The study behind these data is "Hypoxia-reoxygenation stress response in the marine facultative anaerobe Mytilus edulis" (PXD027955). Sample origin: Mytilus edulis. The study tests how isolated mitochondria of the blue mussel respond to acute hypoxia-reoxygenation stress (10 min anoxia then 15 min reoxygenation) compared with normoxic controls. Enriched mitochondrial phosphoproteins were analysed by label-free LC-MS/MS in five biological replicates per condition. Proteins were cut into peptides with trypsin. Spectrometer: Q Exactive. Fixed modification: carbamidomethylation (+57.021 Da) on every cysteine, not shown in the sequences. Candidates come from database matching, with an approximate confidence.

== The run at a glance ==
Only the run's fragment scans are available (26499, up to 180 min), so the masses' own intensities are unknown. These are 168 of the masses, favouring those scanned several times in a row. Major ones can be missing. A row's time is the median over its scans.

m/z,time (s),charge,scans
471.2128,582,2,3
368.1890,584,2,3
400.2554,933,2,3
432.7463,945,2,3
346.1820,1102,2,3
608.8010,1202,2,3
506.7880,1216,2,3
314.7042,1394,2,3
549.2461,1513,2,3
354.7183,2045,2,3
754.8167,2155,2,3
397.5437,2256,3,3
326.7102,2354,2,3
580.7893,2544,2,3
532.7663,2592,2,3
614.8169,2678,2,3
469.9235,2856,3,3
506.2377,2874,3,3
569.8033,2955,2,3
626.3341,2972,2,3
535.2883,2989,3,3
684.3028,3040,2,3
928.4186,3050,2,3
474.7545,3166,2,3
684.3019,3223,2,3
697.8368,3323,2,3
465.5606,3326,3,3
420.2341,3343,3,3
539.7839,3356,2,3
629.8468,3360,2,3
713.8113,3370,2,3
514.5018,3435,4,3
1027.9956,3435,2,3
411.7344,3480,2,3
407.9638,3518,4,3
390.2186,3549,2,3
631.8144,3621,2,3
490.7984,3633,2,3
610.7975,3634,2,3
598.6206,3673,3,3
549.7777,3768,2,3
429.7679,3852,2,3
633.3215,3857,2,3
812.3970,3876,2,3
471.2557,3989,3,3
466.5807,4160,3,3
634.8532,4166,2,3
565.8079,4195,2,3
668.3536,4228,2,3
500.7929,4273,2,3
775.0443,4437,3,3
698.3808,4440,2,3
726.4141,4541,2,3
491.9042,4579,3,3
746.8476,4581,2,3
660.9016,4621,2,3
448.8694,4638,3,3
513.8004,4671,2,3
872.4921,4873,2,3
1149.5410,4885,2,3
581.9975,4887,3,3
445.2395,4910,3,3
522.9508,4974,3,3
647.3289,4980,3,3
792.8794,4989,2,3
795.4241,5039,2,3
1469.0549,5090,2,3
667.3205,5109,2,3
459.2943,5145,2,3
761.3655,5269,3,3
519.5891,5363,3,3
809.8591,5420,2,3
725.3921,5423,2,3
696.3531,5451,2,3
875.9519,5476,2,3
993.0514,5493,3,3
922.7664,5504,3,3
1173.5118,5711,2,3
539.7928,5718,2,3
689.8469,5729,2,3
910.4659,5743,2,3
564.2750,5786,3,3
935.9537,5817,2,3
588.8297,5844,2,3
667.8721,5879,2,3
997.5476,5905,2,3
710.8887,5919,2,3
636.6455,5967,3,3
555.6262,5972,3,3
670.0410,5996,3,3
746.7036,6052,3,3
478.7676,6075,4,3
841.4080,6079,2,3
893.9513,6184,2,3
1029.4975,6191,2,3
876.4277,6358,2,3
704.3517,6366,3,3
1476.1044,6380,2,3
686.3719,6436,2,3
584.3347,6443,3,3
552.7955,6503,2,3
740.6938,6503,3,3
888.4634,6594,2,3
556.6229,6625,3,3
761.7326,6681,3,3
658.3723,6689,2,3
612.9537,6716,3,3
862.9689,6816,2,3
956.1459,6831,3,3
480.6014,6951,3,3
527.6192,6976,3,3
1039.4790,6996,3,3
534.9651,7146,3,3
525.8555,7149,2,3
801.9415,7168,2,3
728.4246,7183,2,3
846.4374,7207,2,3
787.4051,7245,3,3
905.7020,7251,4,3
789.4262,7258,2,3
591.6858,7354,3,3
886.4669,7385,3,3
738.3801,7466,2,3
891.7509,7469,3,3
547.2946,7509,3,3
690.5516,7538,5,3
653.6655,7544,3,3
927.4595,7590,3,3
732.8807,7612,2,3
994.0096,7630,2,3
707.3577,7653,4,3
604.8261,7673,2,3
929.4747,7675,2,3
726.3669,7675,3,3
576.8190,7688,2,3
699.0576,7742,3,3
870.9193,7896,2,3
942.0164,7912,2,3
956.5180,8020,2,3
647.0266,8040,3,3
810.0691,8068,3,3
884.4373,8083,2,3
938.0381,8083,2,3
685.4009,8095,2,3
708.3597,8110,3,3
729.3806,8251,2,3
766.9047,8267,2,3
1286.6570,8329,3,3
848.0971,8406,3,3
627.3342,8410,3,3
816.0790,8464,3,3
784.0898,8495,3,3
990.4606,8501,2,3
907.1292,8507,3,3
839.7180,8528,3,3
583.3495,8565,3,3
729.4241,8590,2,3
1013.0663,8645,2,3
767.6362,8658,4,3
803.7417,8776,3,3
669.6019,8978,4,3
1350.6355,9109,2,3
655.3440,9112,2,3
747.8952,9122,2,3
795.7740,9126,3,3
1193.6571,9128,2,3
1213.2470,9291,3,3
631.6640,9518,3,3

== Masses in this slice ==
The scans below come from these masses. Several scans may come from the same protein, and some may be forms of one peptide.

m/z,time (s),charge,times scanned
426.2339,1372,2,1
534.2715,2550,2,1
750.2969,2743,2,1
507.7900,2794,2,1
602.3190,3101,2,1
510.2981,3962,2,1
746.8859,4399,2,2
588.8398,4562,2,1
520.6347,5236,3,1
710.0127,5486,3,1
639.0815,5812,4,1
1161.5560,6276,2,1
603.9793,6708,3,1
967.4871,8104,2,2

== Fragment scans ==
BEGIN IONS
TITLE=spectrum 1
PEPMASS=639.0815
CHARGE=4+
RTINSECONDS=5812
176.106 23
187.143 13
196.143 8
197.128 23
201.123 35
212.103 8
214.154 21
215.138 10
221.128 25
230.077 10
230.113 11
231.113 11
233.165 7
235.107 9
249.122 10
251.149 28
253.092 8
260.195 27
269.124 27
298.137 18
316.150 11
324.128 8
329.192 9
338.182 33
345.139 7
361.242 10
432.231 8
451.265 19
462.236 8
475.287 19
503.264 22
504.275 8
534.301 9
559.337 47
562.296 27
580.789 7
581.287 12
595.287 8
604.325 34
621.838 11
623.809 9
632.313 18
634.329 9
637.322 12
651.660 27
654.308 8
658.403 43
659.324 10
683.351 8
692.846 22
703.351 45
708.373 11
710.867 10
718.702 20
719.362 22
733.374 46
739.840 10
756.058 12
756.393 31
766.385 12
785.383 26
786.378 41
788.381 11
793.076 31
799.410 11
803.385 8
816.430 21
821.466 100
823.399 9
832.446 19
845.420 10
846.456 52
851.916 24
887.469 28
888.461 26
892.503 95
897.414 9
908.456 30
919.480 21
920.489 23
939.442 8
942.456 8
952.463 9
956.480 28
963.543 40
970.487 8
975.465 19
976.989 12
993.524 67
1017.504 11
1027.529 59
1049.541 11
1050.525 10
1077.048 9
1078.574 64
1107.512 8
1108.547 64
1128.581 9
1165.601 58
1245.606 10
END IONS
Peak identities: none made
Potential peptides: not identified

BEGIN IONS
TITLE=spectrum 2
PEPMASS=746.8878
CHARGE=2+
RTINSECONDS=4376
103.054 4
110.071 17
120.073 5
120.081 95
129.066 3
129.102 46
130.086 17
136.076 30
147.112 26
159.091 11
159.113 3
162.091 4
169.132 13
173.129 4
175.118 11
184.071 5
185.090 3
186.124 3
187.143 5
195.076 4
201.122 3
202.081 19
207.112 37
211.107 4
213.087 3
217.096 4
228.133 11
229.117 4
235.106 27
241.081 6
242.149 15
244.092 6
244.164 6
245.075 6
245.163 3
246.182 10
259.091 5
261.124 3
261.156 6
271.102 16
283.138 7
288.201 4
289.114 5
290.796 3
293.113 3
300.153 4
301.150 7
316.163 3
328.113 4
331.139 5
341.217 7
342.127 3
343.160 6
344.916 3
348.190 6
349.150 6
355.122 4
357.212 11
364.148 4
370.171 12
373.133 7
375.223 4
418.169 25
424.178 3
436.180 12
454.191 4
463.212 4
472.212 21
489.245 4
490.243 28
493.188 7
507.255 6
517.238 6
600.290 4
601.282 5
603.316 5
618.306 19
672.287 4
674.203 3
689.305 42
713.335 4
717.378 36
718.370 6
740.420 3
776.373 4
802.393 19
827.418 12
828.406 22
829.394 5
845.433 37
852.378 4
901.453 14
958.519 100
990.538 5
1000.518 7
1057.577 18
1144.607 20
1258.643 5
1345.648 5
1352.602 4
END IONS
Peak identities: 147.11 (y1 +K); 246.18 (y2 +V); 375.22 (y3 +E); 490.24 (y4 +D); 618.31 (y5 +Q); 717.38 (y6 +V); 845.43 (y7 +Q); 958.52 (y8 +I); 1057.58 (y9 +V); 1144.61 (y10 +S); 1258.64 (y11 +N); 235.11 (b2 +FS); 349.15 (b3 +N); 436.18 (b4 +S); 129.10 (y1-H2O); 130.09 (y1-NH3); 357.21 (y3-H2O); 600.29 (y5-H2O); 601.28 (y5-NH3); 827.42 (y7-H2O); 828.41 (y7-NH3); 217.10 (b2-H2O); 331.14 (b3-H2O); 418.17 (b4-H2O); 517.24 (b5-H2O); 207.11 (a2); 184.07 (internal SN-H2O); 201.12 (internal EV-CO); 202.08 (internal SN); 211.11 (internal EV-H2O); 228.13 (internal QV); 229.12 (internal EV); 242.15 (internal IQ); 244.09 (internal QD); 245.08 (internal DE); 271.10 (internal SNS-H2O); 283.14 (internal NSV-H2O); 289.11 (internal SNS); 301.15 (internal NSV); 341.22 (internal VIQ); 343.16 (internal VQD); 355.12 (internal QDE-H2O); 373.13 (internal QDE); 120.08 (immonium F)
Potential peptides:
  FSNSVIQVQDEVK: 0.99

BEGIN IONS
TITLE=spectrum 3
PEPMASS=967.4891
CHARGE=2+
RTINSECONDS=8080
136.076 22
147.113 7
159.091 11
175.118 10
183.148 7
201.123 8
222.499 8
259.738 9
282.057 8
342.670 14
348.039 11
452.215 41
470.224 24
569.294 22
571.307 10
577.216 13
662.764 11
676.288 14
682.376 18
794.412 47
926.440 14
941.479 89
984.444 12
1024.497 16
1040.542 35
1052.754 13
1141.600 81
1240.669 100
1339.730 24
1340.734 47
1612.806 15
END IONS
Peak identities: 175.12 (y1 +R); 794.41 (y8); 941.48 (y9 +F); 1040.54 (y10 +V); 1141.60 (y11 +T); 571.31 (y11++); 1240.67 (y12 +V); 1339.73 (y13 +V); 1612.81 (y16 +SGE); 577.22 (b6-H2O); 676.29 (b7-H2O); 201.12 (internal VT)
Potential peptides:
  SSFSGEVVTVFGSTGFLGR: 0.90

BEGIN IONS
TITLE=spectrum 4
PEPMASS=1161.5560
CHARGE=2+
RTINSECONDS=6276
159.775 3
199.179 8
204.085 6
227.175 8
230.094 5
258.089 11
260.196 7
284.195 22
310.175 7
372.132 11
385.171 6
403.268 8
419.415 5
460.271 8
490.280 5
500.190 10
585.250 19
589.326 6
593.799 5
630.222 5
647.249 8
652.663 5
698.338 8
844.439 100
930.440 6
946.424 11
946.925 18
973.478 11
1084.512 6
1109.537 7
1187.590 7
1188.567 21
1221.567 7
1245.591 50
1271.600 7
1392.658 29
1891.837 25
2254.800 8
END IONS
Peak identities: 260.20 (y2 +IK); 460.27 (y4 +AE); 844.44 (y8); 973.48 (y9 +E); 1188.57 (y11 +SQ); 1245.59 (y12 +G); 1392.66 (y13 +F); 1891.84 (y17); 946.42 (y17++); 227.18 (b2 +IL); 284.20 (b3 +G); 930.44 (b8); 1221.57 (b11 +FGS); 1084.51 (y10-NH3); 199.18 (a2); 230.09 (internal PC-CO); 258.09 (internal PC); 372.13 (internal PCN); 385.17 (internal EPGT); 500.19 (internal PCNQ); 585.25 (internal PGTEAE); 946.93 (y17++ iso1)
Potential peptides:
  ILGFPCNQFGSQEPGTEAEIK: 0.99

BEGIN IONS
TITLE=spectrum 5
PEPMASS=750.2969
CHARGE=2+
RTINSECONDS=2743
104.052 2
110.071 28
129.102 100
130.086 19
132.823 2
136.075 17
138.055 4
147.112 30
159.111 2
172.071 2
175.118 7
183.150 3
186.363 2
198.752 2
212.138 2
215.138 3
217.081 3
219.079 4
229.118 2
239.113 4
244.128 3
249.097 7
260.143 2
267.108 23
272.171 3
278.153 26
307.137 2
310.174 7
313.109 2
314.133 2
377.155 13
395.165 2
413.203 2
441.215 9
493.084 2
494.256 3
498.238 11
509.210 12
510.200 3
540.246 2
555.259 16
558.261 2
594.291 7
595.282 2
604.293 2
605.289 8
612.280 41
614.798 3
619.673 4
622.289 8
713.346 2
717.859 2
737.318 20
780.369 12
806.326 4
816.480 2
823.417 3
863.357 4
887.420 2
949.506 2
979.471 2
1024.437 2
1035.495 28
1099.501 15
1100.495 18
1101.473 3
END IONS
Peak identities: none made
Potential peptides: no reliable match

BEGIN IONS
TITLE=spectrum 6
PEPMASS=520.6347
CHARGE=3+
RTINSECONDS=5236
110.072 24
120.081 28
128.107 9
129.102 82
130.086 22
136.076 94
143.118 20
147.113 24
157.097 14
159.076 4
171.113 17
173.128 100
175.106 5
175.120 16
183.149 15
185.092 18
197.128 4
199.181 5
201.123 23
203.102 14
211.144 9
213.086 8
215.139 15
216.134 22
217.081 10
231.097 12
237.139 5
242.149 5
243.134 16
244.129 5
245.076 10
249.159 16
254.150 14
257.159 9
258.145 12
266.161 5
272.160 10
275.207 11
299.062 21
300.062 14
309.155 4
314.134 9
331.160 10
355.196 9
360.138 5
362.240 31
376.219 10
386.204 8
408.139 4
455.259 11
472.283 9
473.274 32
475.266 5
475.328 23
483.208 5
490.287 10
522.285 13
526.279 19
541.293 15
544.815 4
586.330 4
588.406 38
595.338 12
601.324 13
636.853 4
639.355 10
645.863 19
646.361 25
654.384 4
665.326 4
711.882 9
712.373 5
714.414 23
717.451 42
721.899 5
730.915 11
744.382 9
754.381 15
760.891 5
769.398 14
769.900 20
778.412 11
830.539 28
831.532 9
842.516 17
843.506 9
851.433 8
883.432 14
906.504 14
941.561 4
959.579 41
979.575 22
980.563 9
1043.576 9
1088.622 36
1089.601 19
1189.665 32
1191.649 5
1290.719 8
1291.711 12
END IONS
Peak identities: 147.11 (y1 +K); 275.21 (y2 +K); 362.24 (y3 +S); 475.33 (y4 +L); 588.41 (y5 +L); 717.45 (y6 +E); 830.54 (y7 +L); 959.58 (y8 +E); 1088.62 (y9 +E); 544.82 (y9++); 1189.67 (y10 +T); 595.34 (y10++); 1290.72 (y11 +T); 645.86 (y11++); 730.92 (y13++ +GL); 157.10 (b2 +VG); 472.28 (b5 +LTT); 601.32 (b6 +E); 130.09 (y1-NH3); 941.56 (y8-H2O); 586.33 (y10-H2O++); 636.85 (y11-H2O++); 129.10 (a2); 254.15 (internal GLT-H2O); 272.16 (internal GLT); 360.14 (internal TEE); 646.36 (y11++ iso1); 1291.71 (y11 iso1)
Potential peptides:
  VGLTTEELELLSKK: 0.99

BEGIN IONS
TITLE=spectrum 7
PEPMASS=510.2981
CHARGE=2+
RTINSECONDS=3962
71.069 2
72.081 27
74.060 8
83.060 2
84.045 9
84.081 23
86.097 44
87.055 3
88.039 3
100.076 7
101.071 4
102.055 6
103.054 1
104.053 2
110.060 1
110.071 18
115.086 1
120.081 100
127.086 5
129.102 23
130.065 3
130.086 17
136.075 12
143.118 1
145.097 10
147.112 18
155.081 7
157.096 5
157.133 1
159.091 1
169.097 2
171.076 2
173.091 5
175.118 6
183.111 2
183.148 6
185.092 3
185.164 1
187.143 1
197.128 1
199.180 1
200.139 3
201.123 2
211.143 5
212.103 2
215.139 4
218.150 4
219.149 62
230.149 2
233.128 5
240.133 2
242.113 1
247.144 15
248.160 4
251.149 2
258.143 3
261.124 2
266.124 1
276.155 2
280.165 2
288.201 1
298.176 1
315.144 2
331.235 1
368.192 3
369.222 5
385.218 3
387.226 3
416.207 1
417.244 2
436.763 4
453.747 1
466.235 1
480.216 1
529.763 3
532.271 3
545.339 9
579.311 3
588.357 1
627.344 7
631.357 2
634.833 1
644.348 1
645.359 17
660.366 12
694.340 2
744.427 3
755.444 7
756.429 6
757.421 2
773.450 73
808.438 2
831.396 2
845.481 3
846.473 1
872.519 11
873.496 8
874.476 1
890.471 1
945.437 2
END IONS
Peak identities: 147.11 (y1 +K); 276.16 (y2 +E); 545.34 (y4 +RL); 660.37 (y5 +D); 773.45 (y6 +L); 387.23 (y6++); 872.52 (y7 +V); 436.76 (y7++); 247.14 (b2 +FV); 631.36 (b5 +LDR); 129.10 (y1-H2O); 130.09 (y1-NH3); 258.14 (y2-H2O); 755.44 (y6-H2O); 756.43 (y6-NH3); 219.15 (a2); 385.22 (internal LDR); 72.08 (immonium V); 84.05 (immonium E-H2O); 84.08 (immonium K-NH3); 86.10 (immonium L/I); 88.04 (immonium D); 102.06 (immonium E); 120.08 (immonium F)
Potential peptides:
  FVLDRLEK: 0.99

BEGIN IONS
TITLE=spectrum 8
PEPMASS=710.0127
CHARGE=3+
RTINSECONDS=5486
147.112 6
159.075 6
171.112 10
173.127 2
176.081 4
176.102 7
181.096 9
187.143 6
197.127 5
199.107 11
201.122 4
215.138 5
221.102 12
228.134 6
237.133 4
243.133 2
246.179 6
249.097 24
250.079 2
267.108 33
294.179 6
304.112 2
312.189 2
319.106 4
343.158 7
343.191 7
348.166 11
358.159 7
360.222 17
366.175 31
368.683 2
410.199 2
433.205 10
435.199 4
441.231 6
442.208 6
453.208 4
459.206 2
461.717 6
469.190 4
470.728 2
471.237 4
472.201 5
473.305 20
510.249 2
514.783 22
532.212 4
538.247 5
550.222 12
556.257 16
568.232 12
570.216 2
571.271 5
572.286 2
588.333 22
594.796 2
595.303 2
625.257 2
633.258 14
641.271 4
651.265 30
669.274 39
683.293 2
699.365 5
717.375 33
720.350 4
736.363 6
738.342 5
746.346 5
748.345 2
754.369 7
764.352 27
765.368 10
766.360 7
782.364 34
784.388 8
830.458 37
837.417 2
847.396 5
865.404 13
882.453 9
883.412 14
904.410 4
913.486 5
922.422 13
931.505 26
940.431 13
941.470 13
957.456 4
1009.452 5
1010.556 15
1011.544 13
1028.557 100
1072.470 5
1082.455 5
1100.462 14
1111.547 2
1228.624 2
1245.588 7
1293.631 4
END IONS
Peak identities: 147.11 (y1 +K); 246.18 (y2 +V); 360.22 (y3 +N); 473.31 (y4 +L); 588.33 (y5 +D); 717.38 (y6 +E); 830.46 (y7 +L); 931.51 (y8 +T); 1028.56 (y9 +P); 514.78 (y9++); 594.80 (y10++ +C); 267.11 (b2 +EH); 366.18 (b3 +V); 453.21 (b4 +S); 568.23 (b5 +D); 669.27 (b6 +T); 782.36 (b7 +L); 883.41 (b8 +T); 442.21 (b8++); 940.43 (b9 +G); 1100.46 (b10 +C); 343.19 (y3-NH3); 699.37 (y6-H2O); 913.49 (y8-H2O); 1010.56 (y9-H2O); 249.10 (b2-H2O); 348.17 (b3-H2O); 435.20 (b4-H2O); 550.22 (b5-H2O); 651.27 (b6-H2O); 764.35 (b7-H2O); 865.40 (b8-H2O); 433.21 (b8-H2O++); 922.42 (b9-H2O); 461.72 (b9-H2O++); 1082.46 (b10-H2O); 754.37 (a7); 1072.47 (a10); 159.08 (internal TG); 171.11 (internal PT-CO); 181.10 (internal PT-H2O); 187.14 (internal TL-CO); 197.13 (internal TL-H2O); 199.11 (internal PT); 215.14 (internal TL); 228.13 (internal LN); 237.13 (internal HV); 243.13 (internal LE); 294.18 (internal PTL-H2O); 304.11 (internal SDT); 312.19 (internal PTL); 319.11 (internal TGC); 343.16 (internal DLN); 358.16 (internal LED); 441.23 (internal PTLE); 459.21 (internal TLED); 472.20 (internal EDLN); 556.26 (internal PTLED); 595.30 (y10++ iso1)
Potential peptides:
  EHVSDTLTGCPTLEDLNVK: 0.99

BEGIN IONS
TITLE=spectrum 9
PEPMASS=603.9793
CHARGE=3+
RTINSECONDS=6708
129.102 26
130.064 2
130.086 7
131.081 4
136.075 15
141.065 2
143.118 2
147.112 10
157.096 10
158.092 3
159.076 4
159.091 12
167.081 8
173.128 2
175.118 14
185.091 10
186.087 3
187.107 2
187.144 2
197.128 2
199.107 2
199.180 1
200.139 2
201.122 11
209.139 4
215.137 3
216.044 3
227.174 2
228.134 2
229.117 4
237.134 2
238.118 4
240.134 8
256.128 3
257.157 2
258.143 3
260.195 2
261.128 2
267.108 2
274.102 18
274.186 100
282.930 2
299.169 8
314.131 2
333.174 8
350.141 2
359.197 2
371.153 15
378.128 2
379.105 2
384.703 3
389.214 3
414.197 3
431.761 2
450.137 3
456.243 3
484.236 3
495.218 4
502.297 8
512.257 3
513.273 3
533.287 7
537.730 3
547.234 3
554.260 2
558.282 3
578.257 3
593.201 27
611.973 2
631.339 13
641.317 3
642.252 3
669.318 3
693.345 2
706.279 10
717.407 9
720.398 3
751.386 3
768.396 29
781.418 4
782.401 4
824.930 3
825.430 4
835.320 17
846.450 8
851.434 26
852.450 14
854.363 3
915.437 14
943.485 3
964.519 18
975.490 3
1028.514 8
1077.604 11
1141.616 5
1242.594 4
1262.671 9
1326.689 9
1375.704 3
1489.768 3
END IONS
Peak identities: 175.12 (y1 +R); 274.19 (y2 +V); 389.21 (y3 +D); 502.30 (y4 +I); 631.34 (y5 +E); 768.40 (y6 +H); 384.70 (y6++); 915.44 (y7 +M[Oxidation]); 1028.51 (y8 +I); 1326.69 (y11 +GQL); 185.09 (b2 +PS); 256.13 (b3 +A); 371.15 (b4 +D); 484.24 (b5 +L); 669.32 (b7 +GQ); 782.40 (b8 +L); 158.09 (y1-NH3); 257.16 (y2-NH3); 851.43 (y7-CH4SO); 964.52 (y8-CH4SO); 1077.60 (y9-CH4SO); 167.08 (b2-H2O); 238.12 (b3-H2O); 157.10 (a2); 228.13 (a3); 456.24 (a5); 274.10 (internal SAD); 299.17 (internal LGQ); 414.20 (internal DLGQ); 495.22 (internal HEID)
Potential peptides:
  PSADLGQLIM[Oxidation]HEIDVR: 0.99

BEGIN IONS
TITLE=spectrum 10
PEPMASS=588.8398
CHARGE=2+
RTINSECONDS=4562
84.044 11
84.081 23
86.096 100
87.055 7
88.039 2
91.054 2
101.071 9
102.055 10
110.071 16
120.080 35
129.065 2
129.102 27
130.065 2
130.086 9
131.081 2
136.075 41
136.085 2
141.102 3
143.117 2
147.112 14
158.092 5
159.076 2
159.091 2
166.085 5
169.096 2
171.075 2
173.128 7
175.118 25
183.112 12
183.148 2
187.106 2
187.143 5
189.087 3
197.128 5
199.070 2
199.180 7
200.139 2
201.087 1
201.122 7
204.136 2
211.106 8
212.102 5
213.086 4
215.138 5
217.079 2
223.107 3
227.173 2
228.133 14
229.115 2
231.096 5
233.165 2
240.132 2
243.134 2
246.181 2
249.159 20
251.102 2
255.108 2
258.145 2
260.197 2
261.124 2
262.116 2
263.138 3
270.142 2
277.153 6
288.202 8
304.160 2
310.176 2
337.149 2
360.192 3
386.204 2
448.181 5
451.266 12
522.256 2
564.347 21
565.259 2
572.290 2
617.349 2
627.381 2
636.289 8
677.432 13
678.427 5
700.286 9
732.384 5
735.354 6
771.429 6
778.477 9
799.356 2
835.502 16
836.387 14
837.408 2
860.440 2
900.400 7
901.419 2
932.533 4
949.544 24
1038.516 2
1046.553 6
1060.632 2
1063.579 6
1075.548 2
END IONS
Peak identities: 175.12 (y1 +R); 288.20 (y2 +L); 451.27 (y3 +Y); 564.35 (y4 +L); 677.43 (y5 +I); 778.48 (y6 +T); 835.50 (y7 +G); 949.54 (y8 +N); 1063.58 (y9 +N); 228.13 (b2 +LN); 158.09 (y1-NH3); 1046.55 (y9-NH3); 211.11 (b2-NH3); 200.14 (a2); 131.08 (internal GT-CO); 159.08 (internal GT); 187.14 (internal TI-CO); 197.13 (internal TI-H2O); 199.18 (internal IL-CO); 215.14 (internal TI); 227.17 (internal IL); 249.16 (internal LY-CO); 277.15 (internal LY); 386.20 (internal NGTI); 86.10 (immonium L/I); 87.06 (immonium N); 136.08 (immonium Y)
Potential peptides:
  LNNGTILYLR: 0.99

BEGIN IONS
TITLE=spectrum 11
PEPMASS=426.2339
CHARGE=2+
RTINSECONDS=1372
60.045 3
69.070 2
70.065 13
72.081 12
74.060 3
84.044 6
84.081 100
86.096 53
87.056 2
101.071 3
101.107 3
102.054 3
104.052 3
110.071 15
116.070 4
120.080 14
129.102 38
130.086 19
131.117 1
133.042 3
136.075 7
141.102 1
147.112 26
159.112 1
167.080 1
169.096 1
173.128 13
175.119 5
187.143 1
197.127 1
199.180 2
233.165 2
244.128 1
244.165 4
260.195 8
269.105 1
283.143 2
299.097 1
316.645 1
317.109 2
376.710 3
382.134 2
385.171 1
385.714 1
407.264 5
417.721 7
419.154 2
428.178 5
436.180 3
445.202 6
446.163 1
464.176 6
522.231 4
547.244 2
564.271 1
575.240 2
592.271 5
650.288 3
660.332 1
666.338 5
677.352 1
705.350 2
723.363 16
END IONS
Peak identities: 147.11 (y1 +K); 260.20 (y2 +L); 407.26 (y3 +F); 666.34 (y6 +GSD); 723.36 (y7 +G); 445.20 (b5); 592.27 (b6 +F); 705.35 (b7 +L); 129.10 (y1-H2O); 130.09 (y1-NH3); 169.10 (b2-NH3); 428.18 (b5-NH3); 575.24 (b6-NH3); 101.11 (a1); 564.27 (a6); 417.72 (prec-NH3++); 317.11 (internal GGSD); 60.05 (immonium S); 84.08 (immonium K-NH3); 86.10 (immonium L/I); 120.08 (immonium F)
Potential peptides:
  KGGSDFLK: 0.98

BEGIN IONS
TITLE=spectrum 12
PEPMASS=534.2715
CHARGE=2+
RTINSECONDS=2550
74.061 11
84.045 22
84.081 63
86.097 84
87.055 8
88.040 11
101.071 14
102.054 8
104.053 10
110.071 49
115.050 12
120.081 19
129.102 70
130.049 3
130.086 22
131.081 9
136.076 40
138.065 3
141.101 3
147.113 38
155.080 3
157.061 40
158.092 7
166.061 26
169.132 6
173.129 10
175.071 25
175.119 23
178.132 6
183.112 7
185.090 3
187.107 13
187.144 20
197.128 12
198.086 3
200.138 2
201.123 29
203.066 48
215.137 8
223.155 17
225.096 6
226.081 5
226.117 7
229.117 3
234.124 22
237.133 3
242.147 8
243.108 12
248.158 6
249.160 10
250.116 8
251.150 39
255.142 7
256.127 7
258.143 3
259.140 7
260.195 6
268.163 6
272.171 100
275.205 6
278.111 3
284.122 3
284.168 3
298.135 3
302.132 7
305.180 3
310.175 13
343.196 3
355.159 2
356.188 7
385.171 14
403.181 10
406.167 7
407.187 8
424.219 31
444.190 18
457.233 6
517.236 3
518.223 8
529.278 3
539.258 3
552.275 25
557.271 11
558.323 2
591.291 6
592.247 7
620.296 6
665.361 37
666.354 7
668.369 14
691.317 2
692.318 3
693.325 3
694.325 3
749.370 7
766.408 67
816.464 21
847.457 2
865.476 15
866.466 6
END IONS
Peak identities: 147.11 (y1 +K); 310.18 (y2 +Y); 424.22 (y3 +N); 552.28 (y4 +Q); 665.36 (y5 +I); 766.41 (y6 +T); 865.48 (y7 +V); 203.07 (b2 +SD); 302.13 (b3 +V); 403.18 (b4 +T); 129.10 (y1-H2O); 130.09 (y1-NH3); 407.19 (y3-NH3); 847.46 (y7-H2O); 284.12 (b3-H2O); 385.17 (b4-H2O); 175.07 (a2); 343.20 (internal TIQ); 74.06 (immonium T); 84.05 (immonium Q-NH3); 84.08 (immonium K-NH3); 86.10 (immonium L/I); 87.06 (immonium N); 88.04 (immonium D); 101.07 (immonium Q); 136.08 (immonium Y)
Potential peptides:
  SDVTIQNYK: 0.99

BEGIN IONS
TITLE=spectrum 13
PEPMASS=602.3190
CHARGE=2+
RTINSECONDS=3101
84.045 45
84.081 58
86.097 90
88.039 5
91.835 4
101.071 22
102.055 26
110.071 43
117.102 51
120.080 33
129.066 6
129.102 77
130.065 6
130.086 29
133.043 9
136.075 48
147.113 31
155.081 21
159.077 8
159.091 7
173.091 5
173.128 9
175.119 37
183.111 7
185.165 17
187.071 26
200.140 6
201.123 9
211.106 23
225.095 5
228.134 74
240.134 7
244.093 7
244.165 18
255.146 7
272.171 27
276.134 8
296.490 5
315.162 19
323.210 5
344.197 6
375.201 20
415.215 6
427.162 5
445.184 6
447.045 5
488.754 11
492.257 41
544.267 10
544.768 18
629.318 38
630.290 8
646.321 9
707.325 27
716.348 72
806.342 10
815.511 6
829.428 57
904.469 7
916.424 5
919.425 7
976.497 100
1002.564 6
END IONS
Peak identities: 175.12 (y1 +R); 272.17 (y2 +P); 492.26 (y4 +GY); 629.32 (y5 +H); 315.16 (y5++); 716.35 (y6 +S); 829.43 (y7 +L); 415.22 (y7++); 976.50 (y8 +F); 488.75 (y8++); 228.13 (b2 +VQ); 375.20 (b3 +F); 255.15 (y2-NH3); 544.27 (y9-NH3++); 211.11 (b2-NH3); 200.14 (a2); 173.13 (internal LS-CO); 183.11 (internal LS-H2O); 201.12 (internal LS); 276.13 (internal QF); 445.18 (internal SHGY); 84.05 (immonium Q-NH3); 86.10 (immonium L/I); 101.07 (immonium Q); 110.07 (immonium H); 120.08 (immonium F); 136.08 (immonium Y)
Potential peptides:
  VQFLSHGYPR: 0.99

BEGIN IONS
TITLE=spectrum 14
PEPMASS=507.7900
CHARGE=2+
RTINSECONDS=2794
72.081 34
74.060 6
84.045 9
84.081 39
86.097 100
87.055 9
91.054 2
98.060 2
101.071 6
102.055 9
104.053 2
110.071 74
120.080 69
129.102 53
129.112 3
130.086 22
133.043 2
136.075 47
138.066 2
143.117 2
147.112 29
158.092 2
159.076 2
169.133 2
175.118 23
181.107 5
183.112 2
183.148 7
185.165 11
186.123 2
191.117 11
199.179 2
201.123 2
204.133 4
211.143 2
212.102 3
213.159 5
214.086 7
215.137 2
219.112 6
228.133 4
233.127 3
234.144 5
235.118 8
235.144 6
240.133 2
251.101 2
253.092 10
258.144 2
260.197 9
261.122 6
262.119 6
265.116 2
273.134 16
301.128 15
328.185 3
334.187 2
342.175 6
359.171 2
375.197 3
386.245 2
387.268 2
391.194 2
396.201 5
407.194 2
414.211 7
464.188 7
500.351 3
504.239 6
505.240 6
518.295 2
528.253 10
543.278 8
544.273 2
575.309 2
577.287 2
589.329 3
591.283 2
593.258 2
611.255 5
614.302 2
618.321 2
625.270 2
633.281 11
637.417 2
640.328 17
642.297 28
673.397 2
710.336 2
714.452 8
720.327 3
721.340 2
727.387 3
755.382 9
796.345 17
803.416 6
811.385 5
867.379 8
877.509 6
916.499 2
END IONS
Peak identities: 147.11 (y1 +K); 260.20 (y2 +L); 714.45 (y6); 877.51 (y7 +Y); 301.13 (b2 +HY); 414.21 (b3 +I); 528.25 (b4 +N); 642.30 (b5 +N); 755.38 (b6 +I); 129.10 (y1-H2O); 130.09 (y1-NH3); 396.20 (b3-H2O); 625.27 (b5-NH3); 273.13 (a2); 614.30 (a5); 727.39 (a6); 228.13 (internal IN); 342.18 (internal INN); 391.19 (internal YIN); 505.24 (internal YINN); 84.08 (immonium K-NH3); 86.10 (immonium L/I); 87.06 (immonium N); 110.07 (immonium H); 136.08 (immonium Y)
Potential peptides:
  HYINNILK: 0.99
Further peaks fit a co-eluting peptide: FAYEEAER, charge 2, m/z 507.73; its peaks: 175.12 (y1); 219.11 (b2); 375.20 (y3); 504.24 (y4); 633.28 (y5); 796.35 (y6); 867.38 (y7)

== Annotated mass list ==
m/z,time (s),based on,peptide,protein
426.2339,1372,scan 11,KGGSDFLK,"NADH dehydrogenase [ubiquinone] 1 alpha subcomplex subunit 9, mitochondrial (A0A8S3R5Y8)"
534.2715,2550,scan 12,SDVTIQNYK,"NADH dehydrogenase [ubiquinone] 1 alpha subcomplex subunit 9, mitochondrial (A0A8S3R5Y8)"
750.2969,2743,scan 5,no label,-
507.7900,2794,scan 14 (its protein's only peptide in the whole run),HYINNILK,beta-glucosidase (A0A8S3RQ70) (rests on one peptide)
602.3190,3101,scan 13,VQFLSHGYPR,"NADH dehydrogenase [ubiquinone] 1 alpha subcomplex subunit 9, mitochondrial (A0A8S3R5Y8)"
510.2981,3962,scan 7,FVLDRLEK,"NADH dehydrogenase [ubiquinone] 1 alpha subcomplex subunit 9, mitochondrial (A0A8S3R5Y8)"
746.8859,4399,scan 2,FSNSVIQVQDEVK,"Pseudouridine-5'-phosphate glycosidase 2,Pseudouridine-5'-phosphate glycosidase,Pseudouridine-metabolizing bifunctional protein C1861.05,Pseudouridine-5'-phosphate glycosidase 1 (A0A8S3Q8V1)"
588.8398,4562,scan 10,LNNGTILYLR,RRAGC_D (A0A8S3PP47)
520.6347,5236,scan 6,VGLTTEELELLSKK,"Pseudouridine-5'-phosphate glycosidase 2,Pseudouridine-5'-phosphate glycosidase,Pseudouridine-metabolizing bifunctional protein C1861.05,Pseudouridine-5'-phosphate glycosidase 1 (A0A8S3Q8V1)"
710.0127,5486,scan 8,EHVSDTLTGCPTLEDLNVK,"NADH dehydrogenase [ubiquinone] 1 alpha subcomplex subunit 9, mitochondrial (A0A8S3R5Y8)"
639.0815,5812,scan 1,no label,-
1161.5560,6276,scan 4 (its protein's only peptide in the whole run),ILGFPCNQFGSQEPGTEAEIK,Glutathione peroxidase (A0A8S3QHL2) (rests on one peptide)
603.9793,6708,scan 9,PSADLGQLIM[Oxidation]HEIDVR,"NADH dehydrogenase [ubiquinone] 1 alpha subcomplex subunit 9, mitochondrial (A0A8S3R5Y8)"
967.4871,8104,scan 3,SSFSGEVVTVFGSTGFLGR,"NADH dehydrogenase [ubiquinone] 1 alpha subcomplex subunit 9, mitochondrial (A0A8S3R5Y8)"

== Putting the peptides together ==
- Scans 2 and 6: 2 peptides of Pseudouridine-5'-phosphate glycosidase 2,Pseudouridine-5'-phosphate glycosidase,Pseudouridine-metabolizing bifunctional protein C1861.05,Pseudouridine-5'-phosphate glycosidase 1 (MEDL_6935, A0A8S3Q8V1). These scans cover residues 760-772 and 828-841 of its 908 residues.
- Scans 3, 7, 8, 9, 11, 12 and 13: 7 peptides of NADH dehydrogenase [ubiquinone] 1 alpha subcomplex subunit 9, mitochondrial (MEDL_16880, A0A8S3R5Y8). These scans cover residues 32-40, 47-65, 94-109, 180-187 and 316-352 of its 397 residues.